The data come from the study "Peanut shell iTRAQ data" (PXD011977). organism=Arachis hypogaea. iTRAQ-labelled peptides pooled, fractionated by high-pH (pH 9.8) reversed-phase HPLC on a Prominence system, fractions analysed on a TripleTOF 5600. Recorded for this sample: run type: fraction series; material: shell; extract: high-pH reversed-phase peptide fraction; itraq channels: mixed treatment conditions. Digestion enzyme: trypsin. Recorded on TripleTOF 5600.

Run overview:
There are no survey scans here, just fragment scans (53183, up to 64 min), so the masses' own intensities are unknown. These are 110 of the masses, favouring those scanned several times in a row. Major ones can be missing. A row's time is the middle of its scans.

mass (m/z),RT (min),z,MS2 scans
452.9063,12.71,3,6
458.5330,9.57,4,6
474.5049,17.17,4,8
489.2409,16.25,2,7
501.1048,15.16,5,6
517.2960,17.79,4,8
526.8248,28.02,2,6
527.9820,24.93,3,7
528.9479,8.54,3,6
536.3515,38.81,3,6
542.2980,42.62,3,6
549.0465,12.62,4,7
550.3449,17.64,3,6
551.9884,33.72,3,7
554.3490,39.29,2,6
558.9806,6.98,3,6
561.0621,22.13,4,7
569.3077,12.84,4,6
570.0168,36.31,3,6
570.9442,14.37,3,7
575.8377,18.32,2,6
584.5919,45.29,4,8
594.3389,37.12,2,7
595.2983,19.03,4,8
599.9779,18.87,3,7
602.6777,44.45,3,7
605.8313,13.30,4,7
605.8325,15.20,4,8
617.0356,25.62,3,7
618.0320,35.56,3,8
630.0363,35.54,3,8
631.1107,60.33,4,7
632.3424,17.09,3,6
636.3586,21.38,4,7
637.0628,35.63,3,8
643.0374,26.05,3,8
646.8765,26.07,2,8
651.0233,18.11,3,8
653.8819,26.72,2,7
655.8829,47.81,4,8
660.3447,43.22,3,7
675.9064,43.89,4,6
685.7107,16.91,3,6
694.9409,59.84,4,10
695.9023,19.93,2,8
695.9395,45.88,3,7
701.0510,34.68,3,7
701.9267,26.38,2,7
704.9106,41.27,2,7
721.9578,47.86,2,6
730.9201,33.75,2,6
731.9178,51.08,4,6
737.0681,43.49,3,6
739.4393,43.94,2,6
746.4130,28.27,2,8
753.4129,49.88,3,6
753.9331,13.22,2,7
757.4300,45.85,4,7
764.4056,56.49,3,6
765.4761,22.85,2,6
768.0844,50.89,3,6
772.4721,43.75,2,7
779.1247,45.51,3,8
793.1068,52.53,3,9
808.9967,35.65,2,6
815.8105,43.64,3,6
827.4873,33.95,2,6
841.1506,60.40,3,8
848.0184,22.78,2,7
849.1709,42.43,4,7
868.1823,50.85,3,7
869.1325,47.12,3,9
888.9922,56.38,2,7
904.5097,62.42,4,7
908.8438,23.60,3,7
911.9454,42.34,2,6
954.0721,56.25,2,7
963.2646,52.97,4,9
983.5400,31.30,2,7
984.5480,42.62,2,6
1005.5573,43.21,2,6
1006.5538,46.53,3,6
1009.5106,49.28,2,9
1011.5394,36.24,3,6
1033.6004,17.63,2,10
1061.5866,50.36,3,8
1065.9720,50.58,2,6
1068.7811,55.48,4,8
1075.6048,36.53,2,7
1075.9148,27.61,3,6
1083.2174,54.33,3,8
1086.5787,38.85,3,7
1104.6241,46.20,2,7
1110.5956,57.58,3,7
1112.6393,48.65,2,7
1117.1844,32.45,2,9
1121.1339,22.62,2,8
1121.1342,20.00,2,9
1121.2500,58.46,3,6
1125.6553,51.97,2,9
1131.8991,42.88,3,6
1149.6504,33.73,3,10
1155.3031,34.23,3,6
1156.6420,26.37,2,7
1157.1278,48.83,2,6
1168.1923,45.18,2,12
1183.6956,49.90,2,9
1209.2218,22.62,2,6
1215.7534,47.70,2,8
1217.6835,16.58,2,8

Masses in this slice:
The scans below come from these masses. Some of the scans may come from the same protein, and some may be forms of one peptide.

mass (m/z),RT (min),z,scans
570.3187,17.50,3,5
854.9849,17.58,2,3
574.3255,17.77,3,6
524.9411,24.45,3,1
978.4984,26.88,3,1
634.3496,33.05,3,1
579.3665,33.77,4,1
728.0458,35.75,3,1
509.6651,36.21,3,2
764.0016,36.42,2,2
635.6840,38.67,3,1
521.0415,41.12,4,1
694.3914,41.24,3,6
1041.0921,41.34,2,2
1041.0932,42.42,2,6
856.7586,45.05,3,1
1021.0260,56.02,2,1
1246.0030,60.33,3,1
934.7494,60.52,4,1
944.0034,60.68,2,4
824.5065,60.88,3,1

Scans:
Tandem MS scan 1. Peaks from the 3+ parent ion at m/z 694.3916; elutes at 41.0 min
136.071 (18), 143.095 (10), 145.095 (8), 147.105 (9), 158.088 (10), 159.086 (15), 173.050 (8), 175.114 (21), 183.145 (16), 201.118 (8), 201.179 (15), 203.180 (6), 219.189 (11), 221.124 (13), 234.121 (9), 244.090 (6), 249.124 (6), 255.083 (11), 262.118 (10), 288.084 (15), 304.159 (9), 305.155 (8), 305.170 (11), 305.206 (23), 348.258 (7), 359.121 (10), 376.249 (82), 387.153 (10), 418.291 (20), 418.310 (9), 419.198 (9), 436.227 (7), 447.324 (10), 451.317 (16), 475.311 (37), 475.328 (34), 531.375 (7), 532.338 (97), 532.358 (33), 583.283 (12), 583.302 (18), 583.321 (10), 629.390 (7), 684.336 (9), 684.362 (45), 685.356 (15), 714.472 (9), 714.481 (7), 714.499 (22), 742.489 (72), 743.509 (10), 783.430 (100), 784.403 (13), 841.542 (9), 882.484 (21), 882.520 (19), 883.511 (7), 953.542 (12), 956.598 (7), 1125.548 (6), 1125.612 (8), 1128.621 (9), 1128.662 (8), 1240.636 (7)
Assigned peaks: y6 783.430, b3 532.338, b1 376.249, b5 742.489, b2 475.311, y7 882.484, y4 583.302, int(DGD) 288.084, int(FN) 262.118, int(DGDA) 359.121, a2 447.324, b9 1128.621, y3-NH3 419.198, b6 841.542, y5 684.336, int(FN-CO) 234.121, y2-NH3 305.155, b4 629.390, a5 714.481, a1 348.258, y3 436.227, int(GDA) 244.090, int(TF) 249.124, y10 1125.548
Shortlist:
- [iTRAQ8plex]-AVGPIVDGDAVVTFNFR (confidence 0.99)

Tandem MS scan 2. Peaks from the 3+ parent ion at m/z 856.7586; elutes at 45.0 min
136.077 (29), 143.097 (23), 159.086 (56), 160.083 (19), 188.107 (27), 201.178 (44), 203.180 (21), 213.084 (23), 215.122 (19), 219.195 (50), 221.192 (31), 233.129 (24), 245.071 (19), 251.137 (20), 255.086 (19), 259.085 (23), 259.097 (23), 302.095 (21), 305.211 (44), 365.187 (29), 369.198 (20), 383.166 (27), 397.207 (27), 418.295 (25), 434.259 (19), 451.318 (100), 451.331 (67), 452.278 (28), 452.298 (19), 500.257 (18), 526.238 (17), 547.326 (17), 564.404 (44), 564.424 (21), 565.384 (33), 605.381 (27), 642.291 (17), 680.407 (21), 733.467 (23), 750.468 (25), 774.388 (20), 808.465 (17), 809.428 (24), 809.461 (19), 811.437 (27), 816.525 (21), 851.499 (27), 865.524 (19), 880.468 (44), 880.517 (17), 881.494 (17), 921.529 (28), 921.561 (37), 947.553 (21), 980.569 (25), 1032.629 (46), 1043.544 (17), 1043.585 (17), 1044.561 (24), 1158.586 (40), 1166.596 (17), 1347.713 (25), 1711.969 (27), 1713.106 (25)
Assigned peaks: y1 451.318, y2 564.404, cleaved tag 305.211, b5 880.468, Y immonium 136.077, b1 452.278, y3 750.468, b4 809.428, y3-NH3 733.467, int(DDA) 302.095, y4 865.524, b6 1043.544, y7 1166.596
Shortlist:
- [iTRAQ8plex]-FLDEAYDEDDADDWLK[iTRAQ8plex] (confidence 0.99)

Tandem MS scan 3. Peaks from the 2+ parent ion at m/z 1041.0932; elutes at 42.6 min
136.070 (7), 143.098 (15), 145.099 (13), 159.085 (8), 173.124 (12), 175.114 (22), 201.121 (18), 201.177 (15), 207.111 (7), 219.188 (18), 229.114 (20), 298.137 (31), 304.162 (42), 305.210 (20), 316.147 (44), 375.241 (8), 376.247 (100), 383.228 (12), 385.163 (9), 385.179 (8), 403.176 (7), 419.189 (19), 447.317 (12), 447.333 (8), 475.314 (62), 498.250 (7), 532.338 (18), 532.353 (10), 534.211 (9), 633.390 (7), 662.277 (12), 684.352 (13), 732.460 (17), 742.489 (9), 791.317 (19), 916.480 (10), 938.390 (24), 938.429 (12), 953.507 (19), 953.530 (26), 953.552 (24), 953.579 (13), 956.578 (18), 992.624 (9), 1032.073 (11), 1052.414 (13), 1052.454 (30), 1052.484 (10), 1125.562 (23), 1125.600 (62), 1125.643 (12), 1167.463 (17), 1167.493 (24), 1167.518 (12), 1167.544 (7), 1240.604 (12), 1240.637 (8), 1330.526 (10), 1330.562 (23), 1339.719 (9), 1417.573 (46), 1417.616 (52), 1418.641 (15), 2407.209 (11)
Same neutral mass as scan 1, at another charge, but 2 min later. Shared peaks include that scan's b1, b2, b3, b5, y5 and y10.
Assigned peaks: b1 376.247, b2 475.314, y8 953.530, y10 1125.562, b3 532.338, b7 956.578, y5 684.352, y11 1240.604, a2 447.317, precursor-H2O^2 1032.073, b5 742.489
Shortlist:
- [iTRAQ8plex]-AVGPIVDGDAVVTFNFR (confidence 0.99)

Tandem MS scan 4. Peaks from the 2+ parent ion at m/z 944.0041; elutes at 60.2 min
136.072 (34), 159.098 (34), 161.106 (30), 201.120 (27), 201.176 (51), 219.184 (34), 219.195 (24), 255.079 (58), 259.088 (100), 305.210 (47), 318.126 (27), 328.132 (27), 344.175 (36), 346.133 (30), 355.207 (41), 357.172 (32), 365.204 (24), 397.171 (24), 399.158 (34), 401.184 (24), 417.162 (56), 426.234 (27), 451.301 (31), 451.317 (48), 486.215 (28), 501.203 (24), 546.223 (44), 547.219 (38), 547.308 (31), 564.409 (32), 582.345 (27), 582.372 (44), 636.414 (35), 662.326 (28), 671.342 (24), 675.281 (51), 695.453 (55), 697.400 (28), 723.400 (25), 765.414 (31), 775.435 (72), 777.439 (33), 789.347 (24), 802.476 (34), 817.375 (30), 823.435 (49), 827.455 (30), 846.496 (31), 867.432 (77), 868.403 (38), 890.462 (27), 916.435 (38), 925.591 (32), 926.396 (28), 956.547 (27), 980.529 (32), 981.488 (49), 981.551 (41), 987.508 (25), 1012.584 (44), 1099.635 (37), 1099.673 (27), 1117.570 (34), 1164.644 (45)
Assigned peaks: none
Shortlist: no peptide assigned

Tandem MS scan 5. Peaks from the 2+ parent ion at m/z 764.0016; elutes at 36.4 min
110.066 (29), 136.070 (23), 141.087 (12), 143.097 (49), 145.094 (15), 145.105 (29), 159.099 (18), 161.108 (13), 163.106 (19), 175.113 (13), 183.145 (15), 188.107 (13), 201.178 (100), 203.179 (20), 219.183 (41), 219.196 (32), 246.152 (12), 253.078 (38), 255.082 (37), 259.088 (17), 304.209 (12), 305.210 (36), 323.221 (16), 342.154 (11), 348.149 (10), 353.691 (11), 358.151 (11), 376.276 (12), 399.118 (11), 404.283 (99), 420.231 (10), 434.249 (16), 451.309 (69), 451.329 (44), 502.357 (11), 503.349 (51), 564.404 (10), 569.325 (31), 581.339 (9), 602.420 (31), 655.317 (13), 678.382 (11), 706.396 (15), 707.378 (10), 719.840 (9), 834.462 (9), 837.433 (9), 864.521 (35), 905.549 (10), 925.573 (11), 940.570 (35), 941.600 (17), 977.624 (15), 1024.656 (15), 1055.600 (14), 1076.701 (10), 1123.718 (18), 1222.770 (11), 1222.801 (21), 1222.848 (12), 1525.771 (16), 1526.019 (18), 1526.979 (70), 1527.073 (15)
Assigned peaks: b1 404.283, precursor 1526.979, b2 503.349, y1 451.329, b5 864.521, b3 602.420, y7 1123.718, y6 1024.656, y5 925.573
Shortlist:
- [iTRAQ8plex]-VVVFDLVK[iTRAQ8plex] (confidence 0.98)

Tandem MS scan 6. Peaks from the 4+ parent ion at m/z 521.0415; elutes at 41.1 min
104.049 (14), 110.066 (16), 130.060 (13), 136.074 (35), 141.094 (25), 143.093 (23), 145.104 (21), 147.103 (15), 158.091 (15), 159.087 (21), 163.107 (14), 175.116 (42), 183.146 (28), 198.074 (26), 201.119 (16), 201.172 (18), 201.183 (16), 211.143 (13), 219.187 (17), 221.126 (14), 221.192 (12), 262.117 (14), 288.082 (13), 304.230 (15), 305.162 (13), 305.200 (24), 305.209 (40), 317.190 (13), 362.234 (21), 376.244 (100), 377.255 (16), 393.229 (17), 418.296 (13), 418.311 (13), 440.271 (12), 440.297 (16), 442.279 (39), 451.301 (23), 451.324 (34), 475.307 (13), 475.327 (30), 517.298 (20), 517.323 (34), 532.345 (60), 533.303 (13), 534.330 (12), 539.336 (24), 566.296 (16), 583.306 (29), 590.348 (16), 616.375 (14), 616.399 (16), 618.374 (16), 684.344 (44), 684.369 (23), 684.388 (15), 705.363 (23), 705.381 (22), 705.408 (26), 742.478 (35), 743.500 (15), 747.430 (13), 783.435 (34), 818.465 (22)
The same neutral mass as scan 1, in a different charge state and at about the same time. Recurring here: that scan's b1, b3, b5, y4 and y5.
Assigned peaks: b1 376.244, b3 532.345, y5 684.344, y1 175.116, b5 742.478, b2 475.327, y4 583.306, y1-NH3 158.091, int(DGD) 288.082, y2-NH3 305.162
Shortlist:
- [iTRAQ8plex]-AVGPIVDGDAVVTFNFR (confidence 0.90)

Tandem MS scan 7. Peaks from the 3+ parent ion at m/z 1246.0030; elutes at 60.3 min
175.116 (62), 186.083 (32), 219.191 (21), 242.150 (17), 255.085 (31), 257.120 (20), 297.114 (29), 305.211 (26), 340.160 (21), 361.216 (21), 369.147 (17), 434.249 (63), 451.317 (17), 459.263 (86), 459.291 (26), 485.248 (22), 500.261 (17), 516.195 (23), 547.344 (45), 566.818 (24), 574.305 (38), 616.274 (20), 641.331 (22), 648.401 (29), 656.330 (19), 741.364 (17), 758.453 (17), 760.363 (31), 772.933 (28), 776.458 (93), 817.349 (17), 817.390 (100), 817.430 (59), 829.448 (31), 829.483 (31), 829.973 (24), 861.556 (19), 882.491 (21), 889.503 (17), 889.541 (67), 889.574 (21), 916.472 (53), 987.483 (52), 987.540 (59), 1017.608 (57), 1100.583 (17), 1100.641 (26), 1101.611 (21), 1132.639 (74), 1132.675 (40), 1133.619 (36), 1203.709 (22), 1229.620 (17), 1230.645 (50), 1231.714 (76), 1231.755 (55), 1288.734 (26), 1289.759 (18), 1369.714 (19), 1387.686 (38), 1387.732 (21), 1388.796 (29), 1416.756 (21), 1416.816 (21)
Assigned peaks: y8 817.390, b4 776.458, y4 459.263, b8 1231.714, b7 1132.639, b5 889.541, b1 434.249, y1 175.116, b6 1017.608, y9 916.472, y10 987.483, b2 547.344, y5 574.305, y14 1387.686, y7 760.363, b3 648.401, b9 1288.734, y10-H2O^2 485.248, b10 1416.756, y11 1100.583, y12 1229.620, b4-H2O 758.453
Shortlist:
- [iTRAQ8plex]-ELTQLQDVGQQLALAFSSDGTELAVGGEDGNLR (confidence 0.90)

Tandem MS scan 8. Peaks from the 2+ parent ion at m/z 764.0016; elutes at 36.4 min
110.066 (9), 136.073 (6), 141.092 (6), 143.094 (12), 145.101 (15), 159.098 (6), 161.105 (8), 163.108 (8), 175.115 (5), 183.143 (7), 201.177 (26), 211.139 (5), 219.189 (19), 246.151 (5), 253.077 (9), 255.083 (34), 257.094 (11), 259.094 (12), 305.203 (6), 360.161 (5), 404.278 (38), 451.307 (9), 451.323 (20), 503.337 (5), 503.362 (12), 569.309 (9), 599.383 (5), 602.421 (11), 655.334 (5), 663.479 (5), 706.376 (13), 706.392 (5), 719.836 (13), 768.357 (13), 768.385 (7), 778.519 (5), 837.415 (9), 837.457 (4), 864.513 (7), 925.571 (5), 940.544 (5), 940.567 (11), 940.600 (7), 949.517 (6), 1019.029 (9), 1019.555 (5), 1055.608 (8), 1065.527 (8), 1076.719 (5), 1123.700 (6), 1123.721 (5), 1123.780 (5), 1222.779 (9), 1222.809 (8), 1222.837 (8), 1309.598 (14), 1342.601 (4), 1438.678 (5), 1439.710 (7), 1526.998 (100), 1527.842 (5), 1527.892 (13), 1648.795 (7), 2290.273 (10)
The same precursor as scan 5 and at about the same time. Shared peaks include that scan's b1, b3, b5, y1, y5 and y7.
Assigned peaks: b1 404.278, y1 451.323, b3 602.421, b5 864.513, y7 1123.700, y3 663.479, y5 925.571
Shortlist:
- [iTRAQ8plex]-VVVFDLVK[iTRAQ8plex] (confidence 0.90)

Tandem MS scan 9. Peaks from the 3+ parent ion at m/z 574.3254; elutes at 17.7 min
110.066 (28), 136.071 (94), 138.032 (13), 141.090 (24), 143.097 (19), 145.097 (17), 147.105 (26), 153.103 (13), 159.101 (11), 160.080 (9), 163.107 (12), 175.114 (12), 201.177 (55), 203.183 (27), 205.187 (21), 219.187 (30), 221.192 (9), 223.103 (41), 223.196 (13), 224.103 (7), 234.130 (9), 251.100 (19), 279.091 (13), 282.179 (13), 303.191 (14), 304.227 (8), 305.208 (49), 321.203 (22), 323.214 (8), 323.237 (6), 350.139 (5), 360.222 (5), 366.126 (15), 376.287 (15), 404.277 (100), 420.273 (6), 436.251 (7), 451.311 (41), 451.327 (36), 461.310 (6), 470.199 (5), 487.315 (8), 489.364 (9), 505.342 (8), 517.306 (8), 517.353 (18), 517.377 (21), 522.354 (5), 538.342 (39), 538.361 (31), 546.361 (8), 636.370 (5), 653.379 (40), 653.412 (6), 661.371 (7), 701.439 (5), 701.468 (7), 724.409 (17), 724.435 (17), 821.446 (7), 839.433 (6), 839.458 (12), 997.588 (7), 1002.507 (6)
Assigned peaks: none
Shortlist: unassigned

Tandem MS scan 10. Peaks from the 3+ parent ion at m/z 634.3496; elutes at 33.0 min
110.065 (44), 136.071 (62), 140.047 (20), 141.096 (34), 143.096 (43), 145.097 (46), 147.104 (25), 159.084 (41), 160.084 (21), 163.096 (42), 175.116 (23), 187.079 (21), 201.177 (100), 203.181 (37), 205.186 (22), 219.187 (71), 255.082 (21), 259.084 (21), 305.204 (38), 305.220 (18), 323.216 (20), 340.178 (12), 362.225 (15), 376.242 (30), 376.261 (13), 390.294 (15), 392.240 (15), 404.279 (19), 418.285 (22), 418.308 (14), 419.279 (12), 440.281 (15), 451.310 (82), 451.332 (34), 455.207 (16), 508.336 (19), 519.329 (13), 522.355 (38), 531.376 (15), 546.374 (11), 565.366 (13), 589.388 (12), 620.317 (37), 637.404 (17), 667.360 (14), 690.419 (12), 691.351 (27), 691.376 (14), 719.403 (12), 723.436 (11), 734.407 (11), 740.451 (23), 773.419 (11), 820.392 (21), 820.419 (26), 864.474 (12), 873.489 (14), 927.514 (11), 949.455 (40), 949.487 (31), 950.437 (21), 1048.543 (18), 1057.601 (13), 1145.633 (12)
Assigned peaks: y1 451.310, b6 949.455, y2 522.355, b3 620.317, b1 376.242, b4 691.351, b5 820.392
Shortlist:
- [iTRAQ8plex]-AEDAEEVLSMAK[iTRAQ8plex] (confidence 0.99)

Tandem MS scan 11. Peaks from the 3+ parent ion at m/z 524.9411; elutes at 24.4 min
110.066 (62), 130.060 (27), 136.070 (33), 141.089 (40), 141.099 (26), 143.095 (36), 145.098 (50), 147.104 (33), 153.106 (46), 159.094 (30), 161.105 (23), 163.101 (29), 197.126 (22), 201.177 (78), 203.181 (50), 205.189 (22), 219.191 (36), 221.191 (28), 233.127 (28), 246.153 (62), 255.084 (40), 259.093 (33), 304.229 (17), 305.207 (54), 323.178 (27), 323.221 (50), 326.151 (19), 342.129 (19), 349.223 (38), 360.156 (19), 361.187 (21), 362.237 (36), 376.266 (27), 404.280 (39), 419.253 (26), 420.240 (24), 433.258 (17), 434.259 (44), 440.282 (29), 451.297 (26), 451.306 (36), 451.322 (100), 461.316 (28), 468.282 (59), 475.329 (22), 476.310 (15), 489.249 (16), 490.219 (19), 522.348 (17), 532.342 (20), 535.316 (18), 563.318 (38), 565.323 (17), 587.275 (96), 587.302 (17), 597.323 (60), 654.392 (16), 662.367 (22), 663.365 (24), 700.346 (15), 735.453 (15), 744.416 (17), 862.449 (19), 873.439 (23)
Assigned peaks: y5 587.275, y2 246.153, b2 597.323, b1 468.282, a1 440.282, b4 873.439, y3 361.187, y4 490.219
Shortlist:
- [iTRAQ8plex]-YEFELPEDAR (confidence 0.99)

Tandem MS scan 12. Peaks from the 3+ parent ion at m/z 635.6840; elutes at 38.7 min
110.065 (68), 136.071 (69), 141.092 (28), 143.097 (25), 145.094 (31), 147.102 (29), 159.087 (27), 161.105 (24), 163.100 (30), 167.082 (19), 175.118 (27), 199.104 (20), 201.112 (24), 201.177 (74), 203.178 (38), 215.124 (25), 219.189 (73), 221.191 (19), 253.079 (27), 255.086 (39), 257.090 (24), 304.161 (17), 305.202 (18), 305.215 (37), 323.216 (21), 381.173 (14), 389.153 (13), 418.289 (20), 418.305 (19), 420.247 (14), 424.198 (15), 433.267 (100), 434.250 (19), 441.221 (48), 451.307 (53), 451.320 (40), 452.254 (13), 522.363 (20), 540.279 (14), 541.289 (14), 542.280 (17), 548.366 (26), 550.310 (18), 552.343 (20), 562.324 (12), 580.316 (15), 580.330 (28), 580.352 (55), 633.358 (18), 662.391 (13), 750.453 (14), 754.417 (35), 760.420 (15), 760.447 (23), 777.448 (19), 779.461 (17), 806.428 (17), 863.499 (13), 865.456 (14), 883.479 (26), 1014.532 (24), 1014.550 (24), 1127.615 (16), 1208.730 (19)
Assigned peaks: b1 433.267, y3 441.221, y6 754.417, b2 580.330, y1 175.118, y7 883.479, a2 552.343, y2 304.161, y3-NH3 424.198, b4-H2O 760.420, y7-H2O 865.456, y4 540.279, b2-H2O 562.324
Shortlist:
- [iTRAQ8plex]-QFPTLMETLVHER (confidence 0.99)

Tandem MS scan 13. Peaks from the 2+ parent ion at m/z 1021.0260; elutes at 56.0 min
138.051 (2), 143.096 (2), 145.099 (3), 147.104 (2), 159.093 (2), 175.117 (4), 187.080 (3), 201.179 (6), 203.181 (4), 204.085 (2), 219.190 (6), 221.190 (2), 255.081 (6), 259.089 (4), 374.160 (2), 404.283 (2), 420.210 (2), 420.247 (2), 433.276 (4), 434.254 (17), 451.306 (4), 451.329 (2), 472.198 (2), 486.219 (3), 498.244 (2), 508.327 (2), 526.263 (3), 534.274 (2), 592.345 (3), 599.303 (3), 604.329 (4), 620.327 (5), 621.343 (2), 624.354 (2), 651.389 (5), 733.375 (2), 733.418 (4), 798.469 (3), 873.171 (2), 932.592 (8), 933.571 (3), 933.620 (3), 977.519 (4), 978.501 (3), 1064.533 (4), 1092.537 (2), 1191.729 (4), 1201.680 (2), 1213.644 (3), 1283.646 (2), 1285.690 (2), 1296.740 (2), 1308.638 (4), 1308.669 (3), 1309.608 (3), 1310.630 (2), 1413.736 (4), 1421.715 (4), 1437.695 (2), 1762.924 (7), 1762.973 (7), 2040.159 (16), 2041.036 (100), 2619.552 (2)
Assigned peaks: b1 434.254, b2 620.327, y5 604.329, b6 1064.533, b8 1308.638, y1 175.117, b3 733.418, a2 592.345, y9 1092.537, y6 733.375, b9 1437.695, y3 420.210, W immonium 159.093
Shortlist:
- [iTRAQ8plex]-EWISEDLMEALMNR (confidence 0.99)

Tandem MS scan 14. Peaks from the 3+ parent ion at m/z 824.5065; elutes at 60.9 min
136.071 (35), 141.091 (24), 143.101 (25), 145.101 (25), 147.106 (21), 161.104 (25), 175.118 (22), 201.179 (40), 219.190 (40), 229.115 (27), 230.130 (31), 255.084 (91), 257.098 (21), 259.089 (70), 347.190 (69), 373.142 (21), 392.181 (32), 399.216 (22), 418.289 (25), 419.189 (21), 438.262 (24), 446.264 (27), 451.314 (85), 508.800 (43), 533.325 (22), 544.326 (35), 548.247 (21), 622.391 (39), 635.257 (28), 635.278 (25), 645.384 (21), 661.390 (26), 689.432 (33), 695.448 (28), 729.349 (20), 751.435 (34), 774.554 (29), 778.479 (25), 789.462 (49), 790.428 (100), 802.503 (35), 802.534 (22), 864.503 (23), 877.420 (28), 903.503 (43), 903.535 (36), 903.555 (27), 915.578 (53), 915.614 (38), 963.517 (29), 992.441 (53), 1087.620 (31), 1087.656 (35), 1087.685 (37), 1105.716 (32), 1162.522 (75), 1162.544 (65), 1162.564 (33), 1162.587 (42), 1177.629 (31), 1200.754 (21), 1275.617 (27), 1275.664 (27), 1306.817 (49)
Assigned peaks: y1 451.314, b6 915.578, y3 622.391, b5 802.503, y4 751.435, b1 418.289, y5 864.503
Shortlist:
- [iTRAQ8plex]-LVGDLIYLDVVTLEGNK[iTRAQ8plex] via the M+2 peak (confidence 0.70)
- something else (confidence 0.30)

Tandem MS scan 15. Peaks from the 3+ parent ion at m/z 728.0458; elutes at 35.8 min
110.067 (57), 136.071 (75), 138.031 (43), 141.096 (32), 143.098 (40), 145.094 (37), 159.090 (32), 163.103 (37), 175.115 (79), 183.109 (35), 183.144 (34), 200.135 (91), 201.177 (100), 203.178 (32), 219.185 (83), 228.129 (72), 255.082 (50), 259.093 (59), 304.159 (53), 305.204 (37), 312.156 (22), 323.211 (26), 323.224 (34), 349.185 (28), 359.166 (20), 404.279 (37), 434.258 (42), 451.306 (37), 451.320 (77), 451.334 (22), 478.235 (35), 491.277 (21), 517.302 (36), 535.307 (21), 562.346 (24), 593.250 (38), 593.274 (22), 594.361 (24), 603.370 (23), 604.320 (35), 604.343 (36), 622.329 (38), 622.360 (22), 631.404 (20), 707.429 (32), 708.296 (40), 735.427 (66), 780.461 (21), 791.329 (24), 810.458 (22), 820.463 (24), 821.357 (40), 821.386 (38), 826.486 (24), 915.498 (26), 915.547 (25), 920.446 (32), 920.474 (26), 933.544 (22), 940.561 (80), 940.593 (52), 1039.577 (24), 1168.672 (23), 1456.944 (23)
Assigned peaks: b4 735.427, b1 434.258, y6 708.296, y7 821.357, b3 622.329, y5 593.250, b2-H2O 517.302, y4 478.235, b3-H2O 604.320, y8 920.446, a4 707.429, y3 349.185, b6-H2O 915.498, b2 535.307
Shortlist:
- [iTRAQ8plex]-ETSLPTVTEVLDDESSR (confidence 0.99)

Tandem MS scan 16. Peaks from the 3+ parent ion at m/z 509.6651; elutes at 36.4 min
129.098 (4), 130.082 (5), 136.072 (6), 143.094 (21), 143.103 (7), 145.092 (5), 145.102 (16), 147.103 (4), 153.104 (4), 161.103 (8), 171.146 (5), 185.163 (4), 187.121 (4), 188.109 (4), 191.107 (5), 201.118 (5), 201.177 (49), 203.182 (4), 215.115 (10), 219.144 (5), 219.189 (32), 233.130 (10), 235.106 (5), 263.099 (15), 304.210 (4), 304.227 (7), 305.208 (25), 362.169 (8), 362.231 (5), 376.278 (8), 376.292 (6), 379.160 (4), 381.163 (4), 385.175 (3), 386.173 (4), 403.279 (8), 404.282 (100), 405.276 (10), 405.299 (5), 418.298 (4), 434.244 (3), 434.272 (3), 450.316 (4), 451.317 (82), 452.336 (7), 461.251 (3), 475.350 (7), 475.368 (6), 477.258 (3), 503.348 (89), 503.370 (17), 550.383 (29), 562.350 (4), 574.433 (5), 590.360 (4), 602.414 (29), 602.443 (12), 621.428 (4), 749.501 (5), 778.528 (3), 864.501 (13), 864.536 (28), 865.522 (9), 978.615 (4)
Same neutral mass as scan 5, at another charge and at about the same time. Shared peaks include that scan's b1, b2 and b3.
Assigned peaks: b1 404.282, b2 503.348, y1 451.317, b3 602.414, y2 550.383, b5 864.501, int(VFD) 362.169, a2 475.350, a1 376.292, a3 574.433, y7^2 562.350
Shortlist:
- [iTRAQ8plex]-VVVFDLVK[iTRAQ8plex] (confidence 0.99)

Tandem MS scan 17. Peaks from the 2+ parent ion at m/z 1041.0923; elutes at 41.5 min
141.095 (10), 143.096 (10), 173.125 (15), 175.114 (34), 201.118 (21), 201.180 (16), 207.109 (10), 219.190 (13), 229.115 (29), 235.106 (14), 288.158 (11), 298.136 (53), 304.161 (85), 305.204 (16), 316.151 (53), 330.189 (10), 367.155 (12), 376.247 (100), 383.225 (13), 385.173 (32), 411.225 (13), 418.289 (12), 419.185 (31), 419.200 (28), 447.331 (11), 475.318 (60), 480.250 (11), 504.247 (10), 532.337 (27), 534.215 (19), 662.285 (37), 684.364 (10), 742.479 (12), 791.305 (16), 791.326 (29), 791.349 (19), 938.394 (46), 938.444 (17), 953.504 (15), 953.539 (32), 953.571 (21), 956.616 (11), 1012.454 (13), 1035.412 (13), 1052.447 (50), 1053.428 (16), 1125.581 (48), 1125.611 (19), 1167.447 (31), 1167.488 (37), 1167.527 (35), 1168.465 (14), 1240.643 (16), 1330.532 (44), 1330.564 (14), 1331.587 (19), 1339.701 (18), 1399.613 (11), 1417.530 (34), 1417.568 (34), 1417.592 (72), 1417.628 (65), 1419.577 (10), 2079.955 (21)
Same precursor as scan 3. Shared peaks include scan 3's b1, b2, b3, b5 and y10.
Assigned peaks: b1 376.247, b2 475.318, y10 1125.581, y3-NH3 419.200, b3 532.337, y8 953.504, b5 742.479, a2 447.331
Shortlist:
- [iTRAQ8plex]-AVGPIVDGDAVVTFNFR (confidence 0.90)

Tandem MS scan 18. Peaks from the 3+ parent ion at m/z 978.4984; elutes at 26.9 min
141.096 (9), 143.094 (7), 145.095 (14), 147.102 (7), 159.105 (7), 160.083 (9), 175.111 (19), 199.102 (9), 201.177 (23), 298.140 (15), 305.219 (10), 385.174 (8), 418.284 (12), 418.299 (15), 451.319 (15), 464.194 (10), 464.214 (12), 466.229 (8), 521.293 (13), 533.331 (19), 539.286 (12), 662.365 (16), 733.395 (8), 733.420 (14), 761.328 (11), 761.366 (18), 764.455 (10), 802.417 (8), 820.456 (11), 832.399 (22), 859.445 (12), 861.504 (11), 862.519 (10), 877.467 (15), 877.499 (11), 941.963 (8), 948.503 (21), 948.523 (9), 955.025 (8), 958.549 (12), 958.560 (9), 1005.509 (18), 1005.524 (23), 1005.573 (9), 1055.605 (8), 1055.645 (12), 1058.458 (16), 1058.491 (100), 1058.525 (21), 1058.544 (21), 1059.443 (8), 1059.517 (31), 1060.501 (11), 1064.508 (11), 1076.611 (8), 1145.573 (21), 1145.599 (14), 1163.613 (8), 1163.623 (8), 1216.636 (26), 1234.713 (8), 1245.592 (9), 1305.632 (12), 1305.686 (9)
Assigned peaks: y10 1058.491, b11-H2O 1216.636, y8 832.399, b10-H2O 1145.573, b9-H2O 1058.544, b7 948.503, b2 533.331, b8 1005.509, b3 662.365, int(PEA) 298.140, b6 877.467, b1 418.299, y4 464.214, b6-H2O 859.445, y7 761.328, b5 820.456, b12 1305.686, b10 1163.613, b4 733.395, int(PAES) 385.174, int(PEAPA) 466.229, b5-H2O 802.417
Shortlist:
- [iTRAQ8plex]-IDEASGAGASAAVGDLSVPEAPAESSDR (confidence 0.90)

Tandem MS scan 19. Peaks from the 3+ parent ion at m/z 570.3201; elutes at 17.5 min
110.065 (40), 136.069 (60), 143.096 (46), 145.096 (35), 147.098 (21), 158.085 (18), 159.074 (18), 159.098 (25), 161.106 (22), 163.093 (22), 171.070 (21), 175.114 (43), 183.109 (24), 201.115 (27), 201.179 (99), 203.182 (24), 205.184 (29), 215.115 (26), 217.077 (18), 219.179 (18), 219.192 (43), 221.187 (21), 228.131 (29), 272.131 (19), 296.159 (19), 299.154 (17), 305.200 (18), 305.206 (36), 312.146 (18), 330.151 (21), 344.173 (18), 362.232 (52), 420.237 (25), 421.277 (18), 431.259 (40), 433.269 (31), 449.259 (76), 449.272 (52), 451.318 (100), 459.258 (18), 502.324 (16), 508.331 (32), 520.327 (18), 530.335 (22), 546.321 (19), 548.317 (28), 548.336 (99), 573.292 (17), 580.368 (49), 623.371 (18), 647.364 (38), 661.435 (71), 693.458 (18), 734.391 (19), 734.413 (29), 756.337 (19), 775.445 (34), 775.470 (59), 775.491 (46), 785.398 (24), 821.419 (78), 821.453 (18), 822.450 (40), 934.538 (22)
Assigned peaks: b3 548.336, y8 821.419, b4 661.435, b5 775.470, b2 449.272, b1 362.232, b2-H2O 431.259, y6 647.364, b3-H2O 530.335, y2-NH3 272.131, y7 734.391, y4 459.258, a2 421.277
Shortlist:
- [iTRAQ8plex]-GSVINISSTSGLNR (confidence 0.99)

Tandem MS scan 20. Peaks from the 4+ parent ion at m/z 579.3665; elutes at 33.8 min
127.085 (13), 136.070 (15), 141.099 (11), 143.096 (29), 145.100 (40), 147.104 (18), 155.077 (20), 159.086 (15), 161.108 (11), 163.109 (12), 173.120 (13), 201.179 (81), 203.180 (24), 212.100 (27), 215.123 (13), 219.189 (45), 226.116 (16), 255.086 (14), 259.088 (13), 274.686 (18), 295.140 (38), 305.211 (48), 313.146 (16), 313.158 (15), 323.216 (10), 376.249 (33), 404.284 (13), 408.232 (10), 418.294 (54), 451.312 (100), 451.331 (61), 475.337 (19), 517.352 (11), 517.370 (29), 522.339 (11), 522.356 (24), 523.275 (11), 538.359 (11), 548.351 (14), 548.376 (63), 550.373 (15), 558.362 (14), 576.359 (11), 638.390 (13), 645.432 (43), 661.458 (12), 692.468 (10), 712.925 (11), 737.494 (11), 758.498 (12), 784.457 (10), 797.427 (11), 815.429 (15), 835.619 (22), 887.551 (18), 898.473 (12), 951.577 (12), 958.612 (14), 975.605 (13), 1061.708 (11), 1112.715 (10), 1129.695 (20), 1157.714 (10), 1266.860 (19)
Assigned peaks: y1 451.312, y2 548.376, b3 645.432, b2 517.370, y2^2 274.686, b1 404.284, b4 758.498, precursor^2 1157.714
Shortlist:
- [iTRAQ8plex]-VLQILNNEAAPISVPK[iTRAQ8plex] (confidence 0.35)
- something else (confidence 0.65)

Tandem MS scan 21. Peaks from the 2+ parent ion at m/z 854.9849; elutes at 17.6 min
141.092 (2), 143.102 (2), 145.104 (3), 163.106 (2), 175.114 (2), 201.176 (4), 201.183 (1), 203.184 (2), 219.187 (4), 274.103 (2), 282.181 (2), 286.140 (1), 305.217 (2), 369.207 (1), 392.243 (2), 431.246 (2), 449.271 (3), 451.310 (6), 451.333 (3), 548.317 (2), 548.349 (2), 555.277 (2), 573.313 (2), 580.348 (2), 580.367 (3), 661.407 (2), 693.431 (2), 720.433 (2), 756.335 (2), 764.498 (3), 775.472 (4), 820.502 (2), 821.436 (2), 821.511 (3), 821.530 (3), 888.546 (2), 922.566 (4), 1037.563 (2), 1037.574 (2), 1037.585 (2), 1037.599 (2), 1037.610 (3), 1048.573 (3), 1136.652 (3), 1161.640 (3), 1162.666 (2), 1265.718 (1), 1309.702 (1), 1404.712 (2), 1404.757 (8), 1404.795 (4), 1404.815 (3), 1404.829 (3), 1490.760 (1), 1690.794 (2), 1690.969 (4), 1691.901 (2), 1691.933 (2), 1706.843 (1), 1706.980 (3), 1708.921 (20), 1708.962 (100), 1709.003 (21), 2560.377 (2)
Same neutral mass as scan 19, at another charge and at about the same time. Shared peaks include that scan's b2, b3, b5 and y8.
Assigned peaks: precursor 1708.962, b5 775.472, b2 449.271, y11 1161.640, b3 548.349, b4 661.407, cleaved tag 305.217, y8 821.436, b6 888.546
Shortlist:
- [iTRAQ8plex]-GSVINISSTSGLNR (confidence 0.90)

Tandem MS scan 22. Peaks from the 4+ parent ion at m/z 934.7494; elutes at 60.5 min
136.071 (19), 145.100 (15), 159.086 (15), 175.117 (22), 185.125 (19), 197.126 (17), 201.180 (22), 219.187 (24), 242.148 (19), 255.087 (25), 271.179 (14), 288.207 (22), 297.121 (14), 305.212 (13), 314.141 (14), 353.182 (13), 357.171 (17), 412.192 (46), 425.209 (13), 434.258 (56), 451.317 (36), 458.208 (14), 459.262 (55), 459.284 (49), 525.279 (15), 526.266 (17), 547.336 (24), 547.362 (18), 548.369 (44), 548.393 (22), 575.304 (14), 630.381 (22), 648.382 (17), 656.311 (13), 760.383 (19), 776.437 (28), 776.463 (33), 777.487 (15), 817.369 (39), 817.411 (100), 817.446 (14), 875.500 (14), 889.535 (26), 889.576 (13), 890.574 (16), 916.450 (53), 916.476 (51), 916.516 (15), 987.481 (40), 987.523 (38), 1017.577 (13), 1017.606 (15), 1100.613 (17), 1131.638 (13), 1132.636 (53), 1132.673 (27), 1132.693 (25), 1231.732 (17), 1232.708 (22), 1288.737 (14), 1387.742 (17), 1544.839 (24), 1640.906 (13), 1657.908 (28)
The same neutral mass as scan 7, in a different charge state and at about the same time. Recurring here: scan 7's b1, b2, b5, b7, y1, y4 and y10.
Assigned peaks: b1 434.258, y4 459.262, y9 916.450, b7 1132.636, y10 987.481, y8 817.369, b4 776.437, b12 1657.908, b5 889.535, b2 547.336, b11 1544.839, b3-H2O 630.381, y1 175.117, y2 288.207, b3 648.382, y2-NH3 271.179, cleaved tag 305.212, b6 1017.577, b12-NH3 1640.906
Shortlist:
- [iTRAQ8plex]-ELTQLQDVGQQLALAFSSDGTELAVGGEDGNLR (confidence 0.90)

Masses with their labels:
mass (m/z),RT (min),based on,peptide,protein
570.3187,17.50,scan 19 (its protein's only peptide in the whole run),[iTRAQ8plex]-GSVINISSTSGLNR,Ketoreductase domain-containing protein (A0A445AI09) (rests on one peptide)
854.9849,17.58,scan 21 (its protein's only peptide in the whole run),[iTRAQ8plex]-GSVINISSTSGLNR,Ketoreductase domain-containing protein (A0A445AI09) (rests on one peptide)
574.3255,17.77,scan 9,not assigned,-
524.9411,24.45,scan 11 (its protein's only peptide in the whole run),[iTRAQ8plex]-YEFELPEDAR,Clustered mitochondria protein homolog (A0A445BZL8) (rests on one peptide)
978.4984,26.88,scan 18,[iTRAQ8plex]-IDEASGAGASAAVGDLSVPEAPAESSDR,C3H1-type domain-containing protein (A0A445A5N9)
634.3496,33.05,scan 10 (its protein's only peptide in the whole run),[iTRAQ8plex]-AEDAEEVLSMAK[iTRAQ8plex],FYVE-type domain-containing protein (A0A445DRQ4) (rests on one peptide)
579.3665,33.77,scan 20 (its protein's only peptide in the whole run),[iTRAQ8plex]-VLQILNNEAAPISVPK[iTRAQ8plex] (only a guess),"non-specific serine/threonine protein kinase (A0A445C333), if the peptide is right (rests on one peptide)"
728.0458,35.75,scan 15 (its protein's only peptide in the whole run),[iTRAQ8plex]-ETSLPTVTEVLDDESSR,Metal-nicotianamine transporter (A0A445CTT4) (rests on one peptide)
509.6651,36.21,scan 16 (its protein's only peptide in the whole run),[iTRAQ8plex]-VVVFDLVK[iTRAQ8plex],Peptidase A1 domain-containing protein (A0A445CNK3) (rests on one peptide)
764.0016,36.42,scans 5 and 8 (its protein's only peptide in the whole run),[iTRAQ8plex]-VVVFDLVK[iTRAQ8plex],Peptidase A1 domain-containing protein (A0A445CNK3) (rests on one peptide)
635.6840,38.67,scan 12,[iTRAQ8plex]-QFPTLMETLVHER,C3H1-type domain-containing protein (A0A445A5N9)
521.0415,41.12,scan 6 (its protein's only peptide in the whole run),[iTRAQ8plex]-AVGPIVDGDAVVTFNFR,"2,3-bisphosphoglycerate-independent phosphoglycerate mutase (A0A445DE35) (rests on one peptide)"
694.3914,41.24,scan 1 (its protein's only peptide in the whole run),[iTRAQ8plex]-AVGPIVDGDAVVTFNFR,"2,3-bisphosphoglycerate-independent phosphoglycerate mutase (A0A445DE35) (rests on one peptide)"
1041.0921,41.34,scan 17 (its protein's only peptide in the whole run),[iTRAQ8plex]-AVGPIVDGDAVVTFNFR,"2,3-bisphosphoglycerate-independent phosphoglycerate mutase (A0A445DE35) (rests on one peptide)"
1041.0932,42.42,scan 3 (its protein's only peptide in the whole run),[iTRAQ8plex]-AVGPIVDGDAVVTFNFR,"2,3-bisphosphoglycerate-independent phosphoglycerate mutase (A0A445DE35) (rests on one peptide)"
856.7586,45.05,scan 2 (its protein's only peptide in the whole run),[iTRAQ8plex]-FLDEAYDEDDADDWLK[iTRAQ8plex],BSD domain-containing protein (A0A444ZAP3) (rests on one peptide)
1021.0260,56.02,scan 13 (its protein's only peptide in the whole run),[iTRAQ8plex]-EWISEDLMEALMNR,RING-type E3 ubiquitin transferase (A0A445B1C0) (rests on one peptide)
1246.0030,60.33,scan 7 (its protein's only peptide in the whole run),[iTRAQ8plex]-ELTQLQDVGQQLALAFSSDGTELAVGGEDGNLR,Uncharacterized protein (A0A445DH35) (rests on one peptide)
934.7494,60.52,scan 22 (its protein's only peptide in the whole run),[iTRAQ8plex]-ELTQLQDVGQQLALAFSSDGTELAVGGEDGNLR,Uncharacterized protein (A0A445DH35) (rests on one peptide)
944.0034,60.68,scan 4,not assigned,-
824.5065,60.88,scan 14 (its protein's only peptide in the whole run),[iTRAQ8plex]-LVGDLIYLDVVTLEGNK[iTRAQ8plex] via the M+2 peak (uncertain),"Clustered mitochondria protein homolog (A0A445BZL8), if the peptide is right (rests on one peptide)"

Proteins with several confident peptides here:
- Scans 12 and 18: 2 peptides of C3H1-type domain-containing protein (Ahy_B03g067091, A0A445A5N9). These scans cover residues 583-610 and 769-781 of its 862 residues.